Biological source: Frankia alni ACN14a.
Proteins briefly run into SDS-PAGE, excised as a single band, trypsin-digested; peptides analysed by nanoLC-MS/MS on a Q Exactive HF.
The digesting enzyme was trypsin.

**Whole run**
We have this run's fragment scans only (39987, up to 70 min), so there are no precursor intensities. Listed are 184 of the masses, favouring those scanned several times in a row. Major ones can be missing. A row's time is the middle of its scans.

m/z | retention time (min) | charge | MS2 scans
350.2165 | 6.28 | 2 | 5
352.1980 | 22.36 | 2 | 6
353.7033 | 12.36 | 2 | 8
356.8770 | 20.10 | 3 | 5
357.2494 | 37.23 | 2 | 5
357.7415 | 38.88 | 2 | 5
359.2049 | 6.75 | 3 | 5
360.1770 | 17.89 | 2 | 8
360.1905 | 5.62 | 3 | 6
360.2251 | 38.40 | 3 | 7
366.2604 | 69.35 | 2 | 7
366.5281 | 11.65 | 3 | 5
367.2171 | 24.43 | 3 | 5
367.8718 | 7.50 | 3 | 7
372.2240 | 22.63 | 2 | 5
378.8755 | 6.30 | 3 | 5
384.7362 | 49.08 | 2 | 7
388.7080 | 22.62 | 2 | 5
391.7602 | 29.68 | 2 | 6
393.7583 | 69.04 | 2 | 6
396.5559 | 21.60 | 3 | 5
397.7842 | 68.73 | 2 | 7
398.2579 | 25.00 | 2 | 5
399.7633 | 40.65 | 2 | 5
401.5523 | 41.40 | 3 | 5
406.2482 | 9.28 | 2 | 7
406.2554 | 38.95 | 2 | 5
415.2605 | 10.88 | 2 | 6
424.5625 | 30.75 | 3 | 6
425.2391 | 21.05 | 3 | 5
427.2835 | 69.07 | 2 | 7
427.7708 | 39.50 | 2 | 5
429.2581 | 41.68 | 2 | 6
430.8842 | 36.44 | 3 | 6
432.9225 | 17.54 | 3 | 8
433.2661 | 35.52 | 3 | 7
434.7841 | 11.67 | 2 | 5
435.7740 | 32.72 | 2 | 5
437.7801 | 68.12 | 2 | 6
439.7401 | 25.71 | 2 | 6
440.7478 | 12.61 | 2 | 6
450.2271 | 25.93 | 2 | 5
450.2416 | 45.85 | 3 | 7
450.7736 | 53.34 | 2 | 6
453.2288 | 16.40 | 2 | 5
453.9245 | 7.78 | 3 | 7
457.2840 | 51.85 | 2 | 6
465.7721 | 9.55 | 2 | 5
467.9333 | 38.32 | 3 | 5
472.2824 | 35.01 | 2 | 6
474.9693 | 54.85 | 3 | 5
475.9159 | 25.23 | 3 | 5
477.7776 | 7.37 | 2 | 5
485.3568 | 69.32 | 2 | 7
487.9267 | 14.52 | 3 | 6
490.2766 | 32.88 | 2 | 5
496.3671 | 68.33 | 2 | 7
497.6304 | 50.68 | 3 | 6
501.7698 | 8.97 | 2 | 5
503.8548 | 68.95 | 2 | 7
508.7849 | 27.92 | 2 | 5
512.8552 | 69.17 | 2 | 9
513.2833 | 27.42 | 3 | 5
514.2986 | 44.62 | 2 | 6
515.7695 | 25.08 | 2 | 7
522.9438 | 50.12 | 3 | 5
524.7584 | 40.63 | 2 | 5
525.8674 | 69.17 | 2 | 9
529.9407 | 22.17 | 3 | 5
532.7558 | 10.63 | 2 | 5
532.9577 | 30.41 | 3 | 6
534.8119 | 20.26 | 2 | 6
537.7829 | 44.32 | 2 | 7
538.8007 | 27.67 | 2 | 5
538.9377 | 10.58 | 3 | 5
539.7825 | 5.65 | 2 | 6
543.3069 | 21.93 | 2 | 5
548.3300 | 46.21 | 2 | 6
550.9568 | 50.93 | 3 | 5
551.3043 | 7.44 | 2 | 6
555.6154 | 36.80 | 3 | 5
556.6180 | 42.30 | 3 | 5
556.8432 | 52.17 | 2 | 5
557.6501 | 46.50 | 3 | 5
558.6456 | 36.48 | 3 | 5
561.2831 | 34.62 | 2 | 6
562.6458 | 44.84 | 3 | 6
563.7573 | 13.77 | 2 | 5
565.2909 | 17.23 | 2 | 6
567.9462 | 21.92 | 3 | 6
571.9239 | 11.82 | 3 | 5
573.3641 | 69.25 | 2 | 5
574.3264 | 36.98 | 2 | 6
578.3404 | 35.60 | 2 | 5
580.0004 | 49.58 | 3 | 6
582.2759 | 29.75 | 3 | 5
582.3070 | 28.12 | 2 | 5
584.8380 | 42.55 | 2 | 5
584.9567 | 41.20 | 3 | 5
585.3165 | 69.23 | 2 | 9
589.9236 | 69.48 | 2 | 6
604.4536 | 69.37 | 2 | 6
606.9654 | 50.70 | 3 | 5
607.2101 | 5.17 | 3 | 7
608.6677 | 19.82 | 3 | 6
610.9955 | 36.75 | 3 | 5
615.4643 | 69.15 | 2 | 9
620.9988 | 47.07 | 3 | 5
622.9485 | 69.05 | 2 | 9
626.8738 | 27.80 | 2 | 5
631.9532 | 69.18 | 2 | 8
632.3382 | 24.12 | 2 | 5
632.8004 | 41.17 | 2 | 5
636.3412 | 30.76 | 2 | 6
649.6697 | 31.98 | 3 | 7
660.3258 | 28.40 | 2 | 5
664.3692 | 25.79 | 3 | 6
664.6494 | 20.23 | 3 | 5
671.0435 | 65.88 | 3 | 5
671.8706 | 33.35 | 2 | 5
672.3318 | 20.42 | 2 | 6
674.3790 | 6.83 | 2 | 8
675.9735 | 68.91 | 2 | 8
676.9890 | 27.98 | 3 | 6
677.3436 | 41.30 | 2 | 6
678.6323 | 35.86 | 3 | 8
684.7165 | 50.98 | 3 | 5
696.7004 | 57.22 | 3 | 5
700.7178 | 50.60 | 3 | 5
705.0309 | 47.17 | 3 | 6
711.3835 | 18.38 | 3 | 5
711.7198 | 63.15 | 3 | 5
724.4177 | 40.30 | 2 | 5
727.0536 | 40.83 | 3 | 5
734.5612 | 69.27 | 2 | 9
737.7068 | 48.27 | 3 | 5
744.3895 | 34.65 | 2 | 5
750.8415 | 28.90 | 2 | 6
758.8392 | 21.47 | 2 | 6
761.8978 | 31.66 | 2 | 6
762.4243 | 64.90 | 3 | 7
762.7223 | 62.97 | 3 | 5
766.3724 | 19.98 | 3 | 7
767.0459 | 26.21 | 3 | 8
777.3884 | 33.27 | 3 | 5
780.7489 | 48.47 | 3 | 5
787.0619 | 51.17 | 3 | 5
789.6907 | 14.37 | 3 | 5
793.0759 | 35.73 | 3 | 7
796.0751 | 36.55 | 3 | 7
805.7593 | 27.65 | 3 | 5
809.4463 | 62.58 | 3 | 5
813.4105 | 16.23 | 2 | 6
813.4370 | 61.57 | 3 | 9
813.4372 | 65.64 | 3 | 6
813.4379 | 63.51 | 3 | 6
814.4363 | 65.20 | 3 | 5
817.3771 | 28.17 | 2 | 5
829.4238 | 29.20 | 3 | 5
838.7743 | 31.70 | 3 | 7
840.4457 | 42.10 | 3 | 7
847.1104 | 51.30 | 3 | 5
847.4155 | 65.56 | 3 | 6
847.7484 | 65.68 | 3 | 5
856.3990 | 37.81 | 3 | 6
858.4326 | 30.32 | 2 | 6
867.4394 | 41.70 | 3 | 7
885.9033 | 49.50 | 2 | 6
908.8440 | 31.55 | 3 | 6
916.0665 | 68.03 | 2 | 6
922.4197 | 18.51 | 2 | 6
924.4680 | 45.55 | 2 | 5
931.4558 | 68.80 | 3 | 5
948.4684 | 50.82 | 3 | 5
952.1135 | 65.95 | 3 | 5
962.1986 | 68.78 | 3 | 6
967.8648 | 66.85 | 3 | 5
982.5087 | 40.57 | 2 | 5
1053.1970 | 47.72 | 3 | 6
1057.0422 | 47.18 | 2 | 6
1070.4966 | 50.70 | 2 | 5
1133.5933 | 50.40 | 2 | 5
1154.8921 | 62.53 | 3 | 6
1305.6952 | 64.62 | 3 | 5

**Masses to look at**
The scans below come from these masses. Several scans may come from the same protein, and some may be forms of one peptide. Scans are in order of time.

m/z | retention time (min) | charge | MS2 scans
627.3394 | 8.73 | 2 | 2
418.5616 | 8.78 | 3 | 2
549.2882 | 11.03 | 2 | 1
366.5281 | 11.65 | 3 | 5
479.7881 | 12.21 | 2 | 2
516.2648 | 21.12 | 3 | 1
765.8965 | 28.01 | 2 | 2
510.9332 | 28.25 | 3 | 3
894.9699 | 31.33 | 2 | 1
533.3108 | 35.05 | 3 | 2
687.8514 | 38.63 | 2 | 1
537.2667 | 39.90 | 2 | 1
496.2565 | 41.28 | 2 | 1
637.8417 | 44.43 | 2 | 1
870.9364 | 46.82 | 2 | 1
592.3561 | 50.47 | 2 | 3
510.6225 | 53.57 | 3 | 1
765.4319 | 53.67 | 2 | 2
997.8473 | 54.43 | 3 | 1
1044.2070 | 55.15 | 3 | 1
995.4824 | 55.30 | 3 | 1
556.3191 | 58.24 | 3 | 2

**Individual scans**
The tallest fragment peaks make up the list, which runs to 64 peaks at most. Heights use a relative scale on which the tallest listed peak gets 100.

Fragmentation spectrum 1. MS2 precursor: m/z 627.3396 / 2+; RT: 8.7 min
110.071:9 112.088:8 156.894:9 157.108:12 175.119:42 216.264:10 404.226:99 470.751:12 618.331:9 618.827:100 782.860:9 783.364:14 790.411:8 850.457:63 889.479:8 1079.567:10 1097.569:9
Candidates, best first: {"RAHVLASDGTAR": 0.90}
Fragment matches: imm H 110.07; imm R-NH3 112.09; y1-H2O 157.11; y1 175.12; y4 404.23; prec-H2O 2+ 618.33; prec-NH3 2+ 618.83; y8 790.41; b8 850.46; y9 889.48; b11 1079.57; y11 1097.57

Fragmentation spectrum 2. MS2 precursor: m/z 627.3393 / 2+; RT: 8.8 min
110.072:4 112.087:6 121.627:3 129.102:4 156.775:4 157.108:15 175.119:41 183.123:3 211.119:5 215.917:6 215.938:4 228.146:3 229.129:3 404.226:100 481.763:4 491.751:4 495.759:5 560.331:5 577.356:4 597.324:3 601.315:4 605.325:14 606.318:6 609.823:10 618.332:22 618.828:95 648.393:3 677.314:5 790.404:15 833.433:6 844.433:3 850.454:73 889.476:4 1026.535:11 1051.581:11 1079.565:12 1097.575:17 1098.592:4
The same precursor as scan 1 and at about the same time. Recurring here: scan 1's b8, b11, y1, y4, y8, y9 and y11.
Candidates, best first: {"RAHVLASDGTAR": 0.99}
Fragment matches: imm H 110.07; imm R-NH3 112.09; y1-H2O 157.11; y1 175.12; b2-NH3 211.12; b2 228.15; y2-NH3 229.13; y4 404.23; b10-H2O 2+ 495.76; b5-NH3 560.33; b5 577.36; prec-H2O 2+ 618.33; prec-NH3 2+ 618.83; b6 648.39; y7 677.31; y8 790.40; b8-NH3 833.43; b8 850.45; y9 889.48; y10 1026.54; b11 1079.57; y11 1097.58

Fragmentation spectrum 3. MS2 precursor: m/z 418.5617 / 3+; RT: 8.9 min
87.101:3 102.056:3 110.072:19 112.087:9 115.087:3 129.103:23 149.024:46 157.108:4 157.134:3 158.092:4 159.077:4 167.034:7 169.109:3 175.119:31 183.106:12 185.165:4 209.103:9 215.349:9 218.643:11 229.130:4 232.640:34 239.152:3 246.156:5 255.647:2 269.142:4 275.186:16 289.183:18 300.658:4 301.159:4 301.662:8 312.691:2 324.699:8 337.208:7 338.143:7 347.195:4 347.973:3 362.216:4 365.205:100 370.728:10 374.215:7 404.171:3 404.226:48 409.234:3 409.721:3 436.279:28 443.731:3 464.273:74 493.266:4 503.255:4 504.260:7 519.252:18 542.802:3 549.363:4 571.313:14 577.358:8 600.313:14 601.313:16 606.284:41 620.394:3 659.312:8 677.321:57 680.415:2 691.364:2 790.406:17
Same neutral mass as scan 2, in a different charge state and at about the same time. Shared peaks include that scan's b5, y1, y4, y7 and y8.
Candidates, best first: {"RAHVLASDGTAR": 0.99}
Fragment matches: imm H 110.07; imm R-NH3 112.09; y1-H2O 157.11; y1-NH3 158.09; int. AS 159.08; y1 175.12; b3 2+ 183.11; int. AH 209.10; y2-NH3 229.13; b4 2+ 232.64; y2 246.16; b5 2+ 289.18; b6 2+ 324.70; a3 337.21; b3-H2O 347.20; b3 365.21; y4 404.23; a4 436.28; b4 464.27; y5 519.25; a5 549.36; b5 577.36; y6 606.28; y7-H2O 659.31; y7 677.32; y8 790.41

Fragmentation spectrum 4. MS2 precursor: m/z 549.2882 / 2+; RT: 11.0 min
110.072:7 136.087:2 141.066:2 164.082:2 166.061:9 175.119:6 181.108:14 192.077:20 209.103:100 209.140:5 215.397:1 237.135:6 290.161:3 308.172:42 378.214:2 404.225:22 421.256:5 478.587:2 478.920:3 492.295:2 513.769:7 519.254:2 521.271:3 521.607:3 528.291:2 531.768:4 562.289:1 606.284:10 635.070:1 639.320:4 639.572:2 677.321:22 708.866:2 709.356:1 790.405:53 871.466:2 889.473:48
Compared with scan 3, the neutral mass is about 156.10 Da lighter. Shared peaks include scan 3's y1, y4, y5, y6, y7 and y8. Moved by the same mass: that scan's b3 to 209.10 (b2 here), b4 to 308.17 (b3 here), b5 to 421.26 (b4 here).
Candidates, best first: {"AHVLASDGTAR": 0.99}
Fragment matches: imm H 110.07; y1 175.12; a2 181.11; b2 209.10; int. HV-CO 209.14; int. HV 237.14; b3 308.17; y4 404.23; b4 421.26; b5 492.30; y10 2+ 513.77; y5 519.25; y6 606.28; y7 677.32; y8 790.41; y9-H2O 871.47; y9 889.47

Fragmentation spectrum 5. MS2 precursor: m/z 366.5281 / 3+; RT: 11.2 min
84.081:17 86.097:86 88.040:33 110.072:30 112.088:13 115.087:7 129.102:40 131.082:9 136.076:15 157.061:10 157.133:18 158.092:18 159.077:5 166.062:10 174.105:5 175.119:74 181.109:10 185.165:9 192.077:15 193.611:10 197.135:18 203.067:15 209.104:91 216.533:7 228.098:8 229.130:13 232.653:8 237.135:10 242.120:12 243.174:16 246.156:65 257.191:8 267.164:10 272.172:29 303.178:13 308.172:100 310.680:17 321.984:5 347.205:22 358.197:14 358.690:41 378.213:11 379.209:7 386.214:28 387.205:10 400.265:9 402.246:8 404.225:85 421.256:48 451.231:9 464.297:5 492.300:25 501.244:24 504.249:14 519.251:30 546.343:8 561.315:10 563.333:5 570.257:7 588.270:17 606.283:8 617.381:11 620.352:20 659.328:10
Same neutral mass as scan 4, in a different charge state and at about the same time. The peaks in common include scan 4's b2, b3, b4, y1, y4, y5 and y6.
Candidates, best first: {"AHVLASDGTAR": 0.99}
Fragment matches: imm L/I 86.10; imm D 88.04; imm H 110.07; imm R-NH3 112.09; int. AS-CO 131.08; y1-NH3 158.09; int. AS 159.08; y3 2+ 174.11; y1 175.12; a2 181.11; y4-H2O 2+ 193.61; int. SD 203.07; b2 209.10; y2-NH3 229.13; int. HV 237.14; y2 246.16; b3 308.17; y3 347.21; y4-H2O 386.21; y4 404.23; b4 421.26; y5-H2O 501.24; y5 519.25; b6-H2O 561.32; y6-H2O 588.27; y6 606.28

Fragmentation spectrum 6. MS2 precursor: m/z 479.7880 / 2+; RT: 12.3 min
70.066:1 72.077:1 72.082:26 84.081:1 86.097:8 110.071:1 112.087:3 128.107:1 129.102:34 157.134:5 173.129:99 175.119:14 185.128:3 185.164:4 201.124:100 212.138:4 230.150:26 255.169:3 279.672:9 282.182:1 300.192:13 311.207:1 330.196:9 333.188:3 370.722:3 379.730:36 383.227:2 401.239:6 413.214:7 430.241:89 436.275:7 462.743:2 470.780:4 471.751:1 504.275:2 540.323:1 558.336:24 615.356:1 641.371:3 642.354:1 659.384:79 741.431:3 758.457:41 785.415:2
Candidates, best first: {"SLVTKPGTR": 0.99}
Fragment matches: imm P 70.07; imm V 72.08; imm K-NH3 84.08; imm L/I 86.10; imm R-NH3 112.09; a2 173.13; y1 175.12; b2 201.12; int. TK-H2O 212.14; int. TK 230.15; y5 2+ 279.67; b3-H2O 282.18; b3 300.19; y6 2+ 330.20; y3 333.19; y7-H2O 2+ 370.72; y7 2+ 379.73; b4-H2O 383.23; b4 401.24; y4-NH3 413.21; y4 430.24; y8 2+ 436.28; prec-H2O 2+ 470.78; y5-H2O 540.32; y5 558.34; y6-H2O 641.37; y6-NH3 642.35; y6 659.38; y7-NH3 741.43; y7 758.46

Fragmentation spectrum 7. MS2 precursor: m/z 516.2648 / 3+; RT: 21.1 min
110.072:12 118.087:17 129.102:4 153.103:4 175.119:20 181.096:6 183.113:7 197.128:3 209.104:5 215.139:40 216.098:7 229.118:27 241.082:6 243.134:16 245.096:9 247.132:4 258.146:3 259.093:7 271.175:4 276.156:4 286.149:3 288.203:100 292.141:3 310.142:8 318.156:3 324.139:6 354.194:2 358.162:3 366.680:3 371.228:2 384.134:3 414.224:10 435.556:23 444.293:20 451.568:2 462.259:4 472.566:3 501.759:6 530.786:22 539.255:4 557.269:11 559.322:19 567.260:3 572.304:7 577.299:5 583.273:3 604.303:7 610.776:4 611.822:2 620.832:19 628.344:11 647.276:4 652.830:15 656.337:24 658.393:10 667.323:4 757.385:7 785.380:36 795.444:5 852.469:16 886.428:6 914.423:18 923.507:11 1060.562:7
Candidates, best first: {"LEPM(ox)HAGHVDGLVR": 0.99}
Fragment matches: imm H 110.07; y1 175.12; a2 215.14; b2 243.13; y12 3+ 435.56; y4 444.29; y9 2+ 462.26; y10 2+ 530.79; y5 559.32; y11-CH4SO 2+ 572.30; y11 2+ 604.30; y12-CH4SO 2+ 620.83; int. PM(ox)HAGH 647.28; y12 2+ 652.83; y6 658.39; y7 795.44; y8 852.47; y9 923.51; y10 1060.56
Probably co-isolated: REPSSVEEV [z=2] - y1 118.09; b2 286.15; b5 557.27; b6 656.34; b7 785.38; b8 914.42

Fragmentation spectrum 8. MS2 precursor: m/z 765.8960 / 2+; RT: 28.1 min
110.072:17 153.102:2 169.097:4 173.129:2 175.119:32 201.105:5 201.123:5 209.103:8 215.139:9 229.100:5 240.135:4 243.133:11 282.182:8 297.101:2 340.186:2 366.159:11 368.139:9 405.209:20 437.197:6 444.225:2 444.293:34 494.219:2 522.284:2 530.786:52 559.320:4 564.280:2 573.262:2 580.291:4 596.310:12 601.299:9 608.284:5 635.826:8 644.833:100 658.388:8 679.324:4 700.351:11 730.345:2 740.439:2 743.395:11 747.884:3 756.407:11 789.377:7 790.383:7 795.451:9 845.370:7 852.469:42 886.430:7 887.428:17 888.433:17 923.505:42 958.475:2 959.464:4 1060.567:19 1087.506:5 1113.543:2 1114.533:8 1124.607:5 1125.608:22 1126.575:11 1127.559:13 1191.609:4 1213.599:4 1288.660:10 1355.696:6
Against scan 7, this peptide measures about 16.00 Da lighter. Shared peaks include scan 7's y4, y5, y6, y7, y8, y9, y10 and y10 2+. Moved by the same mass, divided by the ion's charge: that scan's y11 2+ to 596.31, y12 2+ to 644.83.
Candidates, best first: {"LEPMHAGHVDGLVR": 0.99}
Fragment matches: imm H 110.07; y1 175.12; int. PM-CO 201.11; int. HA 209.10; a2 215.14; int. PM 229.10; b2 243.13; b3 340.19; int. PMH 366.16; int. PMHA 437.20; y4 444.29; int. PMHAG 494.22; y10 2+ 530.79; y5 559.32; a5 580.29; y11 2+ 596.31; b5 608.28; y12-H2O 2+ 635.83; y12 2+ 644.83; y6 658.39; b6 679.32; y13-H2O 2+ 700.35; y7 795.45; y8 852.47; y9 923.51; y10 1060.57; b10 1087.51; y11 1191.61; y12 1288.66

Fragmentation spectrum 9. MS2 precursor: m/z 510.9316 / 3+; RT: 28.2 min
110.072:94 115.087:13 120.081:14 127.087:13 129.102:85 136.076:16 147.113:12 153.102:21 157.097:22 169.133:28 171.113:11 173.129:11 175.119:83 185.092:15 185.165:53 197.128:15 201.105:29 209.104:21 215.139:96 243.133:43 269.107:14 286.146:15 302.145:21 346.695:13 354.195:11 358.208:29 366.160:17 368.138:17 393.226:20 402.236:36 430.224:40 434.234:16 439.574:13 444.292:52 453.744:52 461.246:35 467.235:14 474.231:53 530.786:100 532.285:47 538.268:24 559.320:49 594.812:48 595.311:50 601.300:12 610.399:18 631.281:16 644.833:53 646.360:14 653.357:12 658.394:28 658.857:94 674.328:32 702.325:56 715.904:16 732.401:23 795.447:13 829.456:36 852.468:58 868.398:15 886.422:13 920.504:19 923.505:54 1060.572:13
Same neutral mass as scan 8, in a different charge state and at about the same time. Recurring here: that scan's y5, y6, y7, y8, y9, y10, y10 2+ and y12 2+.
Candidates, best first: {"LEPMHAGHVDGLVR": 0.99}
Fragment matches: imm H 110.07; y1 175.12; a2 215.14; b2 243.13; int. PMH 366.16; y12 3+ 430.22; y4 444.29; y9-NH3 2+ 453.74; y10 2+ 530.79; y5 559.32; int. PMHAGH 631.28; y12 2+ 644.83; y6 658.39; y7 795.45; y8 852.47; y9 923.51; y10 1060.57

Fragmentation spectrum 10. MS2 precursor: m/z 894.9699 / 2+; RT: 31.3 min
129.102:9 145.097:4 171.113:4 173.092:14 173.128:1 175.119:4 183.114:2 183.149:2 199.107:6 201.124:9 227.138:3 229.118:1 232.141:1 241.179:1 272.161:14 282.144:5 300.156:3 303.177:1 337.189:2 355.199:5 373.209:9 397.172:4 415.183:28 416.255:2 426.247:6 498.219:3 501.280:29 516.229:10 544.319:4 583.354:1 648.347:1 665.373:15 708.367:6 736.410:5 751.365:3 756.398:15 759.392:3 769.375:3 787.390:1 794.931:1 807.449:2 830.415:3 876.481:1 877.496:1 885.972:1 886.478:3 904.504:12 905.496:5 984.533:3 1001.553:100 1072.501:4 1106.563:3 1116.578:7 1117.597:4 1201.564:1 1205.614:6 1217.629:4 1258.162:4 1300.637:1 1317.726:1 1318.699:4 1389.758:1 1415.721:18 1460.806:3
Candidates, best first: {"TAVTPTTDPPAAPAAPGPR at M+1": 0.90}
Fragment matches: a2 145.10; int. AV 171.11; b2 173.09; int. VT-CO 173.13; y1 175.12; int. VT-H2O 183.11; int. TP 199.11; int. VT 201.12; b3 272.16; int. TPT-H2O 282.14; int. TPT 300.16; int. PPAA 337.19; b4-H2O 355.20; b4 373.21; int. PTTD 415.18; y4 426.25; y11 2+ 501.28; y7-NH3 648.35; y7 665.37; y15 2+ 708.37; y8 736.41; a8 759.39; b8-H2O 769.38; b8 787.39; y9 807.45; y10 904.50; y11-NH3 984.53; y11 1001.55; y12 1116.58; y13 1217.63; y15 1415.72

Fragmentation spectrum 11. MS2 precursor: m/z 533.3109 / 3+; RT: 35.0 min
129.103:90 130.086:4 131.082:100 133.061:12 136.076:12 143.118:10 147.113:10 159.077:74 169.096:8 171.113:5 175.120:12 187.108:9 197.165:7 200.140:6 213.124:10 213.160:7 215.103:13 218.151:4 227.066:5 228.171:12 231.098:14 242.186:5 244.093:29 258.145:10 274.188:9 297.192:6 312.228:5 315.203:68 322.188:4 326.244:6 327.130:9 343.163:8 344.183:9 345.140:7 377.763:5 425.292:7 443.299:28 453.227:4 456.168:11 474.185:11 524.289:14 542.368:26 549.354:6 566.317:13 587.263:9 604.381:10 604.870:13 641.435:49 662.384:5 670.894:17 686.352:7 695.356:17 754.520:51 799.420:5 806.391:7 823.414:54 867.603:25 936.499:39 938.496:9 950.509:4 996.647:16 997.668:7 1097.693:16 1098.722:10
Candidates, best first: {"SAVDQTEIIVVKPAK": 0.99}
Fragment matches: y1-H2O 129.10; y1-NH3 130.09; a2 131.08; int. AV-CO 143.12; y1 147.11; b2 159.08; int. PA 169.10; int. AV 171.11; int. VD-CO 187.11; y2-H2O 200.14; int. IV 213.16; int. VD 215.10; y2 218.15; int. VK 228.17; int. TE 231.10; int. DQ 244.09; b3 258.15; y3-H2O 297.19; int. IVV 312.23; y3 315.20; int. IIV 326.24; int. DQT-H2O 327.13; int. VDQ 343.16; int. TEI 344.18; int. DQT 345.14; y7 2+ 377.76; y4 443.30; int. DQTE 474.19; y5 542.37; y10 2+ 549.35; y11-H2O 2+ 604.38; y11-NH3 2+ 604.87; y6 641.44; y12-NH3 2+ 662.38; y12 2+ 670.89; y7 754.52; y8 867.60; y9 996.65; y10 1097.69
Probably co-isolated: KLQELMFR [z=2] - y1 175.12; b2 242.19; y2 322.19; y3 453.23; y4 566.32; y5 695.36; y6 823.41; y7 936.50

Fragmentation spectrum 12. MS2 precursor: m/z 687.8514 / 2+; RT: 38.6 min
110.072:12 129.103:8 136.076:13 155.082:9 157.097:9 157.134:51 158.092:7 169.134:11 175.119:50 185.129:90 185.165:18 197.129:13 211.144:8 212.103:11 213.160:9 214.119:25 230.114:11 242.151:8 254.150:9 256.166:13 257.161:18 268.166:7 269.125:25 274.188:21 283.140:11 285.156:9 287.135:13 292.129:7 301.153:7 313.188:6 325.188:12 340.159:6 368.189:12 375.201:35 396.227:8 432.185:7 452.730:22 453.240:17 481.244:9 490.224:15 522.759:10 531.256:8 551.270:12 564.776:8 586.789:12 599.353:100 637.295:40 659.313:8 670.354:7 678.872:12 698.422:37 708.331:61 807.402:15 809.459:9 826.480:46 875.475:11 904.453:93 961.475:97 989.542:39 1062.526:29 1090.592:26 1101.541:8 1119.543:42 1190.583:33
Candidates, best first: {"LAAGTGPVAFDAER": 0.99}
Fragment matches: int. GP 155.08; a2 157.13; y1-NH3 158.09; int. PV-CO 169.13; y1 175.12; b2 185.13; int. PV 197.13; int. AGT-H2O 212.10; int. AGT 230.11; int. GPV 254.15; b3 256.17; int. PVA 268.17; y2-NH3 287.14; int. AAGT 301.15; b4 313.19; int. GPVA 325.19; y3 375.20; b5-H2O 396.23; y8 2+ 452.73; y9 2+ 481.24; y4 490.22; y10-H2O 2+ 522.76; y11-H2O 2+ 551.27; y12-H2O 2+ 586.79; y5 637.30; y6 708.33; y7 807.40; y8 904.45; y9 961.48; y10 1062.53; y11-H2O 1101.54; y11 1119.54; y12 1190.58
Probably co-isolated: VGGATYQVPVEVR [z=2] - b2 157.10; b3 214.12; y2 274.19; b4 285.16; y5 599.35; y6 698.42; y7 826.48; y8 989.54; y9 1090.59

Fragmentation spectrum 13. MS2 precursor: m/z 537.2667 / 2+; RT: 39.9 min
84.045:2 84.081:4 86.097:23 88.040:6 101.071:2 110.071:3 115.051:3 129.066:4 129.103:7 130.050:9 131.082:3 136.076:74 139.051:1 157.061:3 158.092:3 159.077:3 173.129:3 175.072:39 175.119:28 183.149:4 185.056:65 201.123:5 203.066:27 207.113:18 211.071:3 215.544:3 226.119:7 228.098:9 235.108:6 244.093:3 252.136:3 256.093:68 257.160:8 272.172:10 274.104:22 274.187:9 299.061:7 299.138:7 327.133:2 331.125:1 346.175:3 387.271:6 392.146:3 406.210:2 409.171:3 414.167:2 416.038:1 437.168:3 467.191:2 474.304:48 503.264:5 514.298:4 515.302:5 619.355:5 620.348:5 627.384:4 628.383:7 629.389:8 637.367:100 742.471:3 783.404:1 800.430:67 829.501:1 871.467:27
Candidates, best first: {"DSAYYSIVR": 0.99}
Fragment matches: imm L/I 86.10; a1 88.04; int. SA-CO 131.08; imm Y 136.08; y1-NH3 158.09; int. SA 159.08; int. SI-CO 173.13; a2 175.07; y1 175.12; b2-H2O 185.06; int. SI 201.12; b2 203.07; int. AY-CO 207.11; int. AY 235.11; b3-H2O 256.09; y2-NH3 257.16; b3 274.10; y2 274.19; int. YY-CO 299.14; int. YY 327.13; y3 387.27; a4 409.17; int. YYS 414.17; b4 437.17; y4 474.30; y5-H2O 619.36; y5 637.37; y6-NH3 783.40; y6 800.43; y7 871.47
Probably co-isolated: AGDSLLIEPR [z=2] - b2 129.07; b3 244.09; y2 272.17; b4 331.13; y4 514.30; y5 627.38

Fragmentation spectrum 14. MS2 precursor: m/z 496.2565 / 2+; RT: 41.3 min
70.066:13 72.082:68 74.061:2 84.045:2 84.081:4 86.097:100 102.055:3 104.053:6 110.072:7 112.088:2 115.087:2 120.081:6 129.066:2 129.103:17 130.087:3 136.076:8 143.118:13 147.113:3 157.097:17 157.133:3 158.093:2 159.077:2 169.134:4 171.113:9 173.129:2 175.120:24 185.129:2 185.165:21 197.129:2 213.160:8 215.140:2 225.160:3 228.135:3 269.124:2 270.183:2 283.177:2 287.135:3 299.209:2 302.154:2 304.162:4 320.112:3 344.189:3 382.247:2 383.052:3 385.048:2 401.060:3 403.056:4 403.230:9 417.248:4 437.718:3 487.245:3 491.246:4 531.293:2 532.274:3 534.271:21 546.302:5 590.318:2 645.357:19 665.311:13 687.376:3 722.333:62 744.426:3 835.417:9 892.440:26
Candidates, best first: {"VGLGMMVER": 0.99}
Fragment matches: imm V 72.08; imm E-H2O 84.05; imm L/I 86.10; imm E 102.06; imm M 104.05; imm R-NH3 112.09; a2 129.10; int. GL-CO 143.12; b2 157.10; y1-NH3 158.09; int. GL 171.11; y1 175.12; int. GLG 228.14; b3 270.18; y2-NH3 287.14; int. LGM 302.15; y2 304.16; int. GMM 320.11; y3 403.23; y8-H2O 2+ 437.72; y4 534.27; y5 665.31; y6 722.33; y7 835.42; y8 892.44

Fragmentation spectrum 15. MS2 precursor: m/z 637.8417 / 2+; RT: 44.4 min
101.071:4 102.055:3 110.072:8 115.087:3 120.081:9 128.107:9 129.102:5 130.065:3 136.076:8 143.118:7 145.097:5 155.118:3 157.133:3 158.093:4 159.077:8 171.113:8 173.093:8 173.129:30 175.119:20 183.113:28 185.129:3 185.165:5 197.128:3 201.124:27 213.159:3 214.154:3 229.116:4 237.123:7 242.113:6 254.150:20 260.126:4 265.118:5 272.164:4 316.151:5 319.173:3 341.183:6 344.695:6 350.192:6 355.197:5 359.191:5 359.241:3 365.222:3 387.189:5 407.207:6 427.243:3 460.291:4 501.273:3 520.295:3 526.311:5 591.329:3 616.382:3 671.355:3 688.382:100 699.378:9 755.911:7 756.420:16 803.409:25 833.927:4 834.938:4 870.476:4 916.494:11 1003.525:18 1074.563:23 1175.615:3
Candidates, best first: {"VTASLDPALTMR": 0.99}
Fragment matches: int. TA-CO 145.10; int. AL-CO 157.13; y1-NH3 158.09; int. AS 159.08; int. TA 173.09; a2 173.13; y1 175.12; b2-H2O 183.11; int. AL 185.13; b2 201.12; int. TAS-H2O 242.11; b3-H2O 254.15; int. TAS 260.13; b3 272.16; int. SLD 316.15; b4-H2O 341.18; y6 2+ 344.70; b4 359.19; int. ASLD 387.19; y3 407.21; y4 520.30; y5 591.33; y6-NH3 671.36; y6 688.38; y7 803.41; y8 916.49; y9 1003.53; y10 1074.56; y11 1175.62

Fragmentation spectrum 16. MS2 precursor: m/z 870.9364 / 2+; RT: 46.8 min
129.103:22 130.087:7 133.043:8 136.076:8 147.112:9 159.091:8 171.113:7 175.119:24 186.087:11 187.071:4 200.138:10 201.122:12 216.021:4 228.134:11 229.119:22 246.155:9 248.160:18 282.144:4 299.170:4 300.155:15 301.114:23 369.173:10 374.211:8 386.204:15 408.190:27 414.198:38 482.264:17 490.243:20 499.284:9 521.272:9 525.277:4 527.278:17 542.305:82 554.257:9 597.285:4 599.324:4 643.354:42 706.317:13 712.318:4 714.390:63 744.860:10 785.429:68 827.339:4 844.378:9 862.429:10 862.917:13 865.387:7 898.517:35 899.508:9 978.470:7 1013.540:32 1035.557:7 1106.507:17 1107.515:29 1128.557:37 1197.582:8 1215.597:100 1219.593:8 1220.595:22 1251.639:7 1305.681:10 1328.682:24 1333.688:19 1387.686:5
Candidates, best first: {"RFADTDTGLELLC(cam)TK at M+1": 0.90}
Fragment matches: y1-H2O 129.10; y1-NH3 130.09; imm C(cam) 133.04; y1 147.11; y2 248.16; y3 408.19; b4 490.24; y4 521.27; b6 706.32; b10 1106.51; b10 iso1 1107.52; b11 1219.59; b11 iso1 1220.60

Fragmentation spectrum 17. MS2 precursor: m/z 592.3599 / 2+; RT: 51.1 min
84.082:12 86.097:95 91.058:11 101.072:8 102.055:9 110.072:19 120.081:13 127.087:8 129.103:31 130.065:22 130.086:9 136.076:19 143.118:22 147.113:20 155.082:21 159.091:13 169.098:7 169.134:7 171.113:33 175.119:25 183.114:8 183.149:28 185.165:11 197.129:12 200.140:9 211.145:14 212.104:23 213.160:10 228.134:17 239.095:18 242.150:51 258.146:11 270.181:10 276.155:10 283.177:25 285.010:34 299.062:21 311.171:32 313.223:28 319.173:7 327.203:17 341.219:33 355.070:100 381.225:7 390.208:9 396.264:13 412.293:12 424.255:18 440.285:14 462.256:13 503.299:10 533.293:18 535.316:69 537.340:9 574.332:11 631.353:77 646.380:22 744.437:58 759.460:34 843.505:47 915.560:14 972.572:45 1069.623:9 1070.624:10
Candidates, best first: {"LGAVVLGALASGR": 0.99}
Fragment matches: imm L/I 86.10; a2 143.12; b2 171.11; y1 175.12; int. GAV 228.13; b3 242.15; int. AVV 270.18; a4 313.22; y3 319.17; int. GAVV 327.20; b4 341.22; y4 390.21; a5 412.29; b5 440.29; y5 503.30; y6 574.33; y7 631.35; y8 744.44; y9 843.51; y12 1070.62
Probably co-isolated: LPGGVLLASVEK [z=2] - y1 147.11; b2 211.15; y2 276.16; b5 424.26; y4 462.26; y5 533.29; b6 537.34; y6 646.38; y7 759.46; y10 972.57; y11 1069.62

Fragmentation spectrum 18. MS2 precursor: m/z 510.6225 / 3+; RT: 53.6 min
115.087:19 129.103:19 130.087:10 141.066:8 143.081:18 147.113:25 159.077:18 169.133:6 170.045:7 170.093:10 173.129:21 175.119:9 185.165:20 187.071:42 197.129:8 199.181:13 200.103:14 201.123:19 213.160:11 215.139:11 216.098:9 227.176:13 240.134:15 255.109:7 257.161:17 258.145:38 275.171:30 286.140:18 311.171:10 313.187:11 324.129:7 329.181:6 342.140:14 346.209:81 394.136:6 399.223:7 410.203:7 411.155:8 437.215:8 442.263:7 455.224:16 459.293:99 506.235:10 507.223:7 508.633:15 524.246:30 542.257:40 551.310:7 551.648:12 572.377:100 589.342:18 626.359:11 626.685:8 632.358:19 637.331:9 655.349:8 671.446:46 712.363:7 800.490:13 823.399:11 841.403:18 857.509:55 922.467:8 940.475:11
Candidates, best first: {"GGTGSLSIGEVILAQK": 0.99}
Fragment matches: y1-H2O 129.10; y1-NH3 130.09; int. GT-H2O 141.07; y1 147.11; int. GT 159.08; int. SL-CO 173.13; int. VI-CO 185.17; int. GE 187.07; int. IL-CO 199.18; int. AQ 200.10; int. SL 201.12; int. VI 213.16; b3 216.10; int. IL 227.18; b4-H2O 255.11; y2-H2O 257.16; y2-NH3 258.15; y2 275.17; int. GEV 286.14; int. LAQ 313.19; y3-NH3 329.18; b5-H2O 342.14; y3 346.21; int. IGEV 399.22; y4-NH3 442.26; b6-H2O 455.22; y4 459.29; b7-H2O 542.26; y5 572.38; y6 671.45; b9-H2O 712.36; y7 800.49; b10-H2O 841.40; y8 857.51; b11-H2O 940.48

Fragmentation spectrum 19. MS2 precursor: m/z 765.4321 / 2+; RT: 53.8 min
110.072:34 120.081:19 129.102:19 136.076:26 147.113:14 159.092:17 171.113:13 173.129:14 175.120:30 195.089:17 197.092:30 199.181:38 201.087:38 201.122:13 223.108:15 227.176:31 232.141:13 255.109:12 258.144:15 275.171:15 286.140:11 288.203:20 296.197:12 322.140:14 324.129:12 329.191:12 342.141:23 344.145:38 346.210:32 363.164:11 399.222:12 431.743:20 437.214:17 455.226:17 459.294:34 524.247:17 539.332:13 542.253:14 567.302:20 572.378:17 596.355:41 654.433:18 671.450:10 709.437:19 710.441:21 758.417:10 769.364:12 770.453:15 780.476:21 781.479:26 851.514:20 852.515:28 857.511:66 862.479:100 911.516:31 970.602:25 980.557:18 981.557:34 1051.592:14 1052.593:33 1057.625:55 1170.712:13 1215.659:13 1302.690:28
Same neutral mass as scan 18, at another charge and at about the same time. The peaks in common include scan 18's y1, y2, y3, y4, y5, y6 and y8.
Candidates, best first: {"GGTGSLSIGEVILAQK": 0.99}
Fragment matches: y1-H2O 129.10; y1 147.11; b4-H2O 255.11; y2-NH3 258.14; y2 275.17; int. GEV 286.14; b5-H2O 342.14; y3 346.21; int. IGEV 399.22; b6-H2O 455.23; y4 459.29; b7-H2O 542.25; y5 572.38; y6 671.45; y8 857.51; y9 970.60; y10 1057.63; y11 1170.71

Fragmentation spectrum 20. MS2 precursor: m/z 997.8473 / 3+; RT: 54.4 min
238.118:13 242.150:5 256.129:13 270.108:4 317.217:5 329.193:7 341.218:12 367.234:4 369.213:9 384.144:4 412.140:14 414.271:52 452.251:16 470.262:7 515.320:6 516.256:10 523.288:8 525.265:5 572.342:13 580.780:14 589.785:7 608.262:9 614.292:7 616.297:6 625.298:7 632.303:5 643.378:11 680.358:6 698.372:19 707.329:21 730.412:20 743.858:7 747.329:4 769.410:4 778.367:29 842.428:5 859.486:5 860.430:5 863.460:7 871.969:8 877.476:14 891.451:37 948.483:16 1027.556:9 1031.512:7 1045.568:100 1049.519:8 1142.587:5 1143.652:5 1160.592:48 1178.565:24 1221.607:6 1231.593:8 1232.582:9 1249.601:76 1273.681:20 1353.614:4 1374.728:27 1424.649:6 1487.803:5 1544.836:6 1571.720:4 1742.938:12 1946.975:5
Candidates, best first: {"C(cam)GGHPVVAIGTEAPTGLTLDPAFSAGTPLGK": 0.99}
Fragment matches: int. PTG-H2O 238.12; int. AIG 242.15; int. PTG 256.13; y3 317.22; int. VAIG 341.22; int. PVVA 367.23; int. PTGL 369.21; a4 384.14; b4 412.14; y4 414.27; int. PTGLT 470.26; y5 515.32; b11-H2O 2+ 516.26; y11 2+ 523.29; b11 2+ 525.27; y6 572.34; b12-H2O 2+ 580.78; b12 2+ 589.79; b6 608.26; b13-H2O 2+ 616.30; b13 2+ 625.30; y7 643.38; b7 707.33; y8 730.41; b16-H2O 2+ 743.86; b8 778.37; y18-NH3 2+ 863.46; y18 2+ 871.97; y9 877.48; b9 891.45; y11-H2O 1027.56; b11-H2O 1031.51; y11 1045.57; b11 1049.52; y12-H2O 1142.59; y12 1160.59; b12 1178.57; a13 1221.61; b13-H2O 1231.59; b13 1249.60; y13 1273.68; y14 1374.73; y15 1487.80; y16 1544.84; y18 1742.94; b20 1946.98

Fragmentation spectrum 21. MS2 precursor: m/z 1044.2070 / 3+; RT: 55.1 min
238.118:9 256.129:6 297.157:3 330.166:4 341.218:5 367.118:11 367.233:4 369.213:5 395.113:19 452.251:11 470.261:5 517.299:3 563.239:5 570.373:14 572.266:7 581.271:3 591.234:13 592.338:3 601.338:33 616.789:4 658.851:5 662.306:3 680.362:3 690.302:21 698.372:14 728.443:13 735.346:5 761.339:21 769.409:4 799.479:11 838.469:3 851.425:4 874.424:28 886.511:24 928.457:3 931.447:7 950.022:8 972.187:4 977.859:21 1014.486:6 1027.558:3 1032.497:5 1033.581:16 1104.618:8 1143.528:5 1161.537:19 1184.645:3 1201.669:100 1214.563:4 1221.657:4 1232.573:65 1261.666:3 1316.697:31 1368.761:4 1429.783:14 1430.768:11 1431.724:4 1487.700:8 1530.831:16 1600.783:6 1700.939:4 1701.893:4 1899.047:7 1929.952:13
Candidates, best first: {"C(pyrocam)GGHPVVAIGTEAPTGLTLDPAFSAGTPLGKR": 0.70, "other": 0.30}
Fragment matches: int. PTG-H2O 238.12; int. PTG 256.13; int. TLD 330.17; int. VAIG 341.22; a4 367.12; int. PVVA 367.23; int. PTGL 369.21; b4 395.11; int. PTGLT 470.26; y10 2+ 517.30; a6 563.24; y5 570.37; b12-H2O 2+ 572.27; b12 2+ 581.27; b6 591.23; y12-H2O 2+ 592.34; y12 2+ 601.34; b13 2+ 616.79; y13 2+ 658.85; a7 662.31; b7 690.30; y7 728.44; b16-H2O 2+ 735.35; b8 761.34; y8 799.48; b18 2+ 851.43; b9 874.42; y9 886.51; b10 931.45; y19 2+ 950.02; b11-H2O 1014.49; b11 1032.50; y10 1033.58; y11 1104.62; b12-H2O 1143.53; b12 1161.54; y12-NH3 1184.65; y12 1201.67; b13-H2O 1214.56; b13 1232.57; y13 1316.70; y28 2+ 1368.76; y14 1429.78; b16 1487.70; y15 1530.83; b17 1600.78; y17 1700.94; y19 1899.05; b20 1929.95

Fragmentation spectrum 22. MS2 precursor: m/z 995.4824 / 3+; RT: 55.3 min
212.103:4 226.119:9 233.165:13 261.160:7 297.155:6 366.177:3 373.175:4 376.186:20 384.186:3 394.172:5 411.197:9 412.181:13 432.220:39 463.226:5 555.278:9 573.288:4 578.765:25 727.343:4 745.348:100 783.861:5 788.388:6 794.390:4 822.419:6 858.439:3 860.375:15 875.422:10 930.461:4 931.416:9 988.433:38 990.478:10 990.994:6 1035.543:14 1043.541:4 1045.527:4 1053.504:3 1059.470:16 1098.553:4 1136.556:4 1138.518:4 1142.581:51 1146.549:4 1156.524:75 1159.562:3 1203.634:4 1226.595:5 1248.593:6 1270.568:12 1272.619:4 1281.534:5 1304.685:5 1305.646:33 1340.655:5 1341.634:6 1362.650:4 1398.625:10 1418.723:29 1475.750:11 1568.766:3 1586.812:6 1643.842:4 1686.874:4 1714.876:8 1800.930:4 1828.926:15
Candidates, best first: {"FLDLGFWRPATNPAGANPAGADPTDGAER": 0.99}
Fragment matches: int. NP 212.10; int. PAG 226.12; a2 233.17; b2 261.16; int. PAGA 297.16; y7 2+ 373.18; b3 376.19; int. PATN 384.19; int. PAGAN 411.20; int. PAGAD 412.18; y4 432.22; y12 2+ 578.77; y7-H2O 727.34; y7 745.35; y17 2+ 783.86; b15 2+ 822.42; y8 860.38; y9 931.42; y10 988.43; b8 1035.54; y22 2+ 1053.50; y11 1059.47; y12-H2O 1138.52; y23 2+ 1146.55; y12 1156.52; b10 1203.63; y25 2+ 1248.59; y13 1270.57; b11 1304.69; y27 2+ 1362.65; y15 1398.63; b12 1418.72; b14 1586.81; b15 1643.84; a16 1686.87; b16 1714.88; a17 1800.93; b17 1828.93
Probably co-isolated: SISDLGIYPAVSPLDSNSR [z=2] - y4 463.23; b6 573.29; y7 788.39; y8 875.42; y10 1045.53; y11 1142.58; y12 1305.65; y14 1475.75

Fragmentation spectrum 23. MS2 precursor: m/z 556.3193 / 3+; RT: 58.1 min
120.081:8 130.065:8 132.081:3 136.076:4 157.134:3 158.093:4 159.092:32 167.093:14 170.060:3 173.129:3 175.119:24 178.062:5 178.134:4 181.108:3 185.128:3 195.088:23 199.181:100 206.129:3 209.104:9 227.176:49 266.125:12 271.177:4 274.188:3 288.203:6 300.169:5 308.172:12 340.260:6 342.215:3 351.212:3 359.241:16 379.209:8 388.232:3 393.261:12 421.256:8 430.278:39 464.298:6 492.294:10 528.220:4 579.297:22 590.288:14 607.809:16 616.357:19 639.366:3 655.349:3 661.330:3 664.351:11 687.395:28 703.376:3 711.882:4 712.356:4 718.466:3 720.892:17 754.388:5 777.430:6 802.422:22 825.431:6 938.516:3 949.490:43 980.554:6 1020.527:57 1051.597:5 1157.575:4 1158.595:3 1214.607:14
Candidates, best first: {"LLLLGHAFDAWAALR": 0.99}
Fragment matches: imm F 120.08; int. AL-CO 157.13; y1-NH3 158.09; imm W 159.09; int. GH-CO 167.09; y1 175.12; int. HA-CO 181.11; int. AL 185.13; int. GH 195.09; a2 199.18; int. HA 209.10; b2 227.18; int. GHA 266.13; y2-NH3 271.18; y2 288.20; y5-NH3 2+ 300.17; int. LGH 308.17; b3 340.26; y3-NH3 342.22; y3 359.24; int. LGHA 379.21; int. LLGH 421.26; y4 430.28; y10 2+ 579.30; y11 2+ 607.81; y5 616.36; y12-H2O 2+ 655.35; y12 2+ 664.35; y6 687.40; y13-H2O 2+ 711.88; b7 718.47; y13 2+ 720.89; y14 2+ 777.43; y7 802.42; y8 949.49; b9 980.55; y9 1020.53; b10 1051.60; y11 1214.61

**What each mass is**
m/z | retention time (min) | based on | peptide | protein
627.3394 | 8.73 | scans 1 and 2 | RAHVLASDGTAR | Acetyltransferase (Q0RHL4)
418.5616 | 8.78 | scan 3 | RAHVLASDGTAR | Acetyltransferase (Q0RHL4)
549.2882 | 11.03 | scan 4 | AHVLASDGTAR | Acetyltransferase (Q0RHL4)
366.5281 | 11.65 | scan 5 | AHVLASDGTAR | Acetyltransferase (Q0RHL4)
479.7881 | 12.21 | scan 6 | SLVTKPGTR | Uncharacterized protein (Q0RPD2)
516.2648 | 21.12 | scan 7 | LEPM(ox)HAGHVDGLVR | Acetyltransferase (Q0RHL4)
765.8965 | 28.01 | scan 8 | LEPMHAGHVDGLVR | Acetyltransferase (Q0RHL4)
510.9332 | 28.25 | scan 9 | LEPMHAGHVDGLVR | Acetyltransferase (Q0RHL4)
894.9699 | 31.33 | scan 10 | TAVTPTTDPPAAPAAPGPR at M+1 | ABC transporter, ATP-binding protein (Q0RD16)
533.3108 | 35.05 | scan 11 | SAVDQTEIIVVKPAK | Uncharacterized protein (Q0RPD2)
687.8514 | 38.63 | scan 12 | LAAGTGPVAFDAER | Ribonuclease D (Partial match) (Q0RNY8)
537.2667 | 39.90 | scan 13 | DSAYYSIVR | Acetyltransferase (Q0RHL4)
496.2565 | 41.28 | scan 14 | VGLGMMVER | Ribonuclease D (Partial match) (Q0RNY8)
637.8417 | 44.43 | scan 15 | VTASLDPALTMR | AB hydrolase-1 domain-containing protein (Q0RS07)
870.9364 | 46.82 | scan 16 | RFADTDTGLELLC(cam)TK at M+1 | Uncharacterized protein (Q0RPD2)
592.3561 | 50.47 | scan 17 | LGAVVLGALASGR | AB hydrolase-1 domain-containing protein (Q0RS07)
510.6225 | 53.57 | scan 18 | GGTGSLSIGEVILAQK | Uncharacterized protein (Q0RPD2)
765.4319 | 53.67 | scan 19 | GGTGSLSIGEVILAQK | Uncharacterized protein (Q0RPD2)
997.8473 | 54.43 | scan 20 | C(cam)GGHPVVAIGTEAPTGLTLDPAFSAGTPLGK | Uncharacterized protein (Q0RPD2)
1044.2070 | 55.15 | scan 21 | C(pyrocam)GGHPVVAIGTEAPTGLTLDPAFSAGTPLGKR (uncertain) | Uncharacterized protein (Q0RPD2), if the peptide is right
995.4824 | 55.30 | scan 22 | FLDLGFWRPATNPAGANPAGADPTDGAER | Acetyltransferase (Q0RHL4)
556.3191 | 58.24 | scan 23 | LLLLGHAFDAWAALR | Acetyltransferase (Q0RHL4)

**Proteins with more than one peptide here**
- Scans 1, 2, 3, 4, 5, 7, 8, 9, 13, 22 and 23: 6 peptides of Acetyltransferase (FRAAL4370, Q0RHL4). These scans cover residues 20-33, 124-152, 235-249 and 277-297 of its 314 residues.
- Scans 6, 11, 16, 18, 19 and 20: 5 peptides of Uncharacterized protein (FRAAL1951, Q0RPD2). These scans cover residues 2-10, 13-27 and 34-95 of its 104 residues. Scan 21 may belong here too.
- Scans 12 and 14: 2 peptides of Ribonuclease D (Partial match) (FRAAL2098, Q0RNY8). These scans cover residues 58-71 and 153-161 of its 545 residues.
- Scans 15 and 17: 2 peptides of AB hydrolase-1 domain-containing protein (FRAAL0993, Q0RS07). These scans cover residues 147-159 and 198-209 of its 278 residues.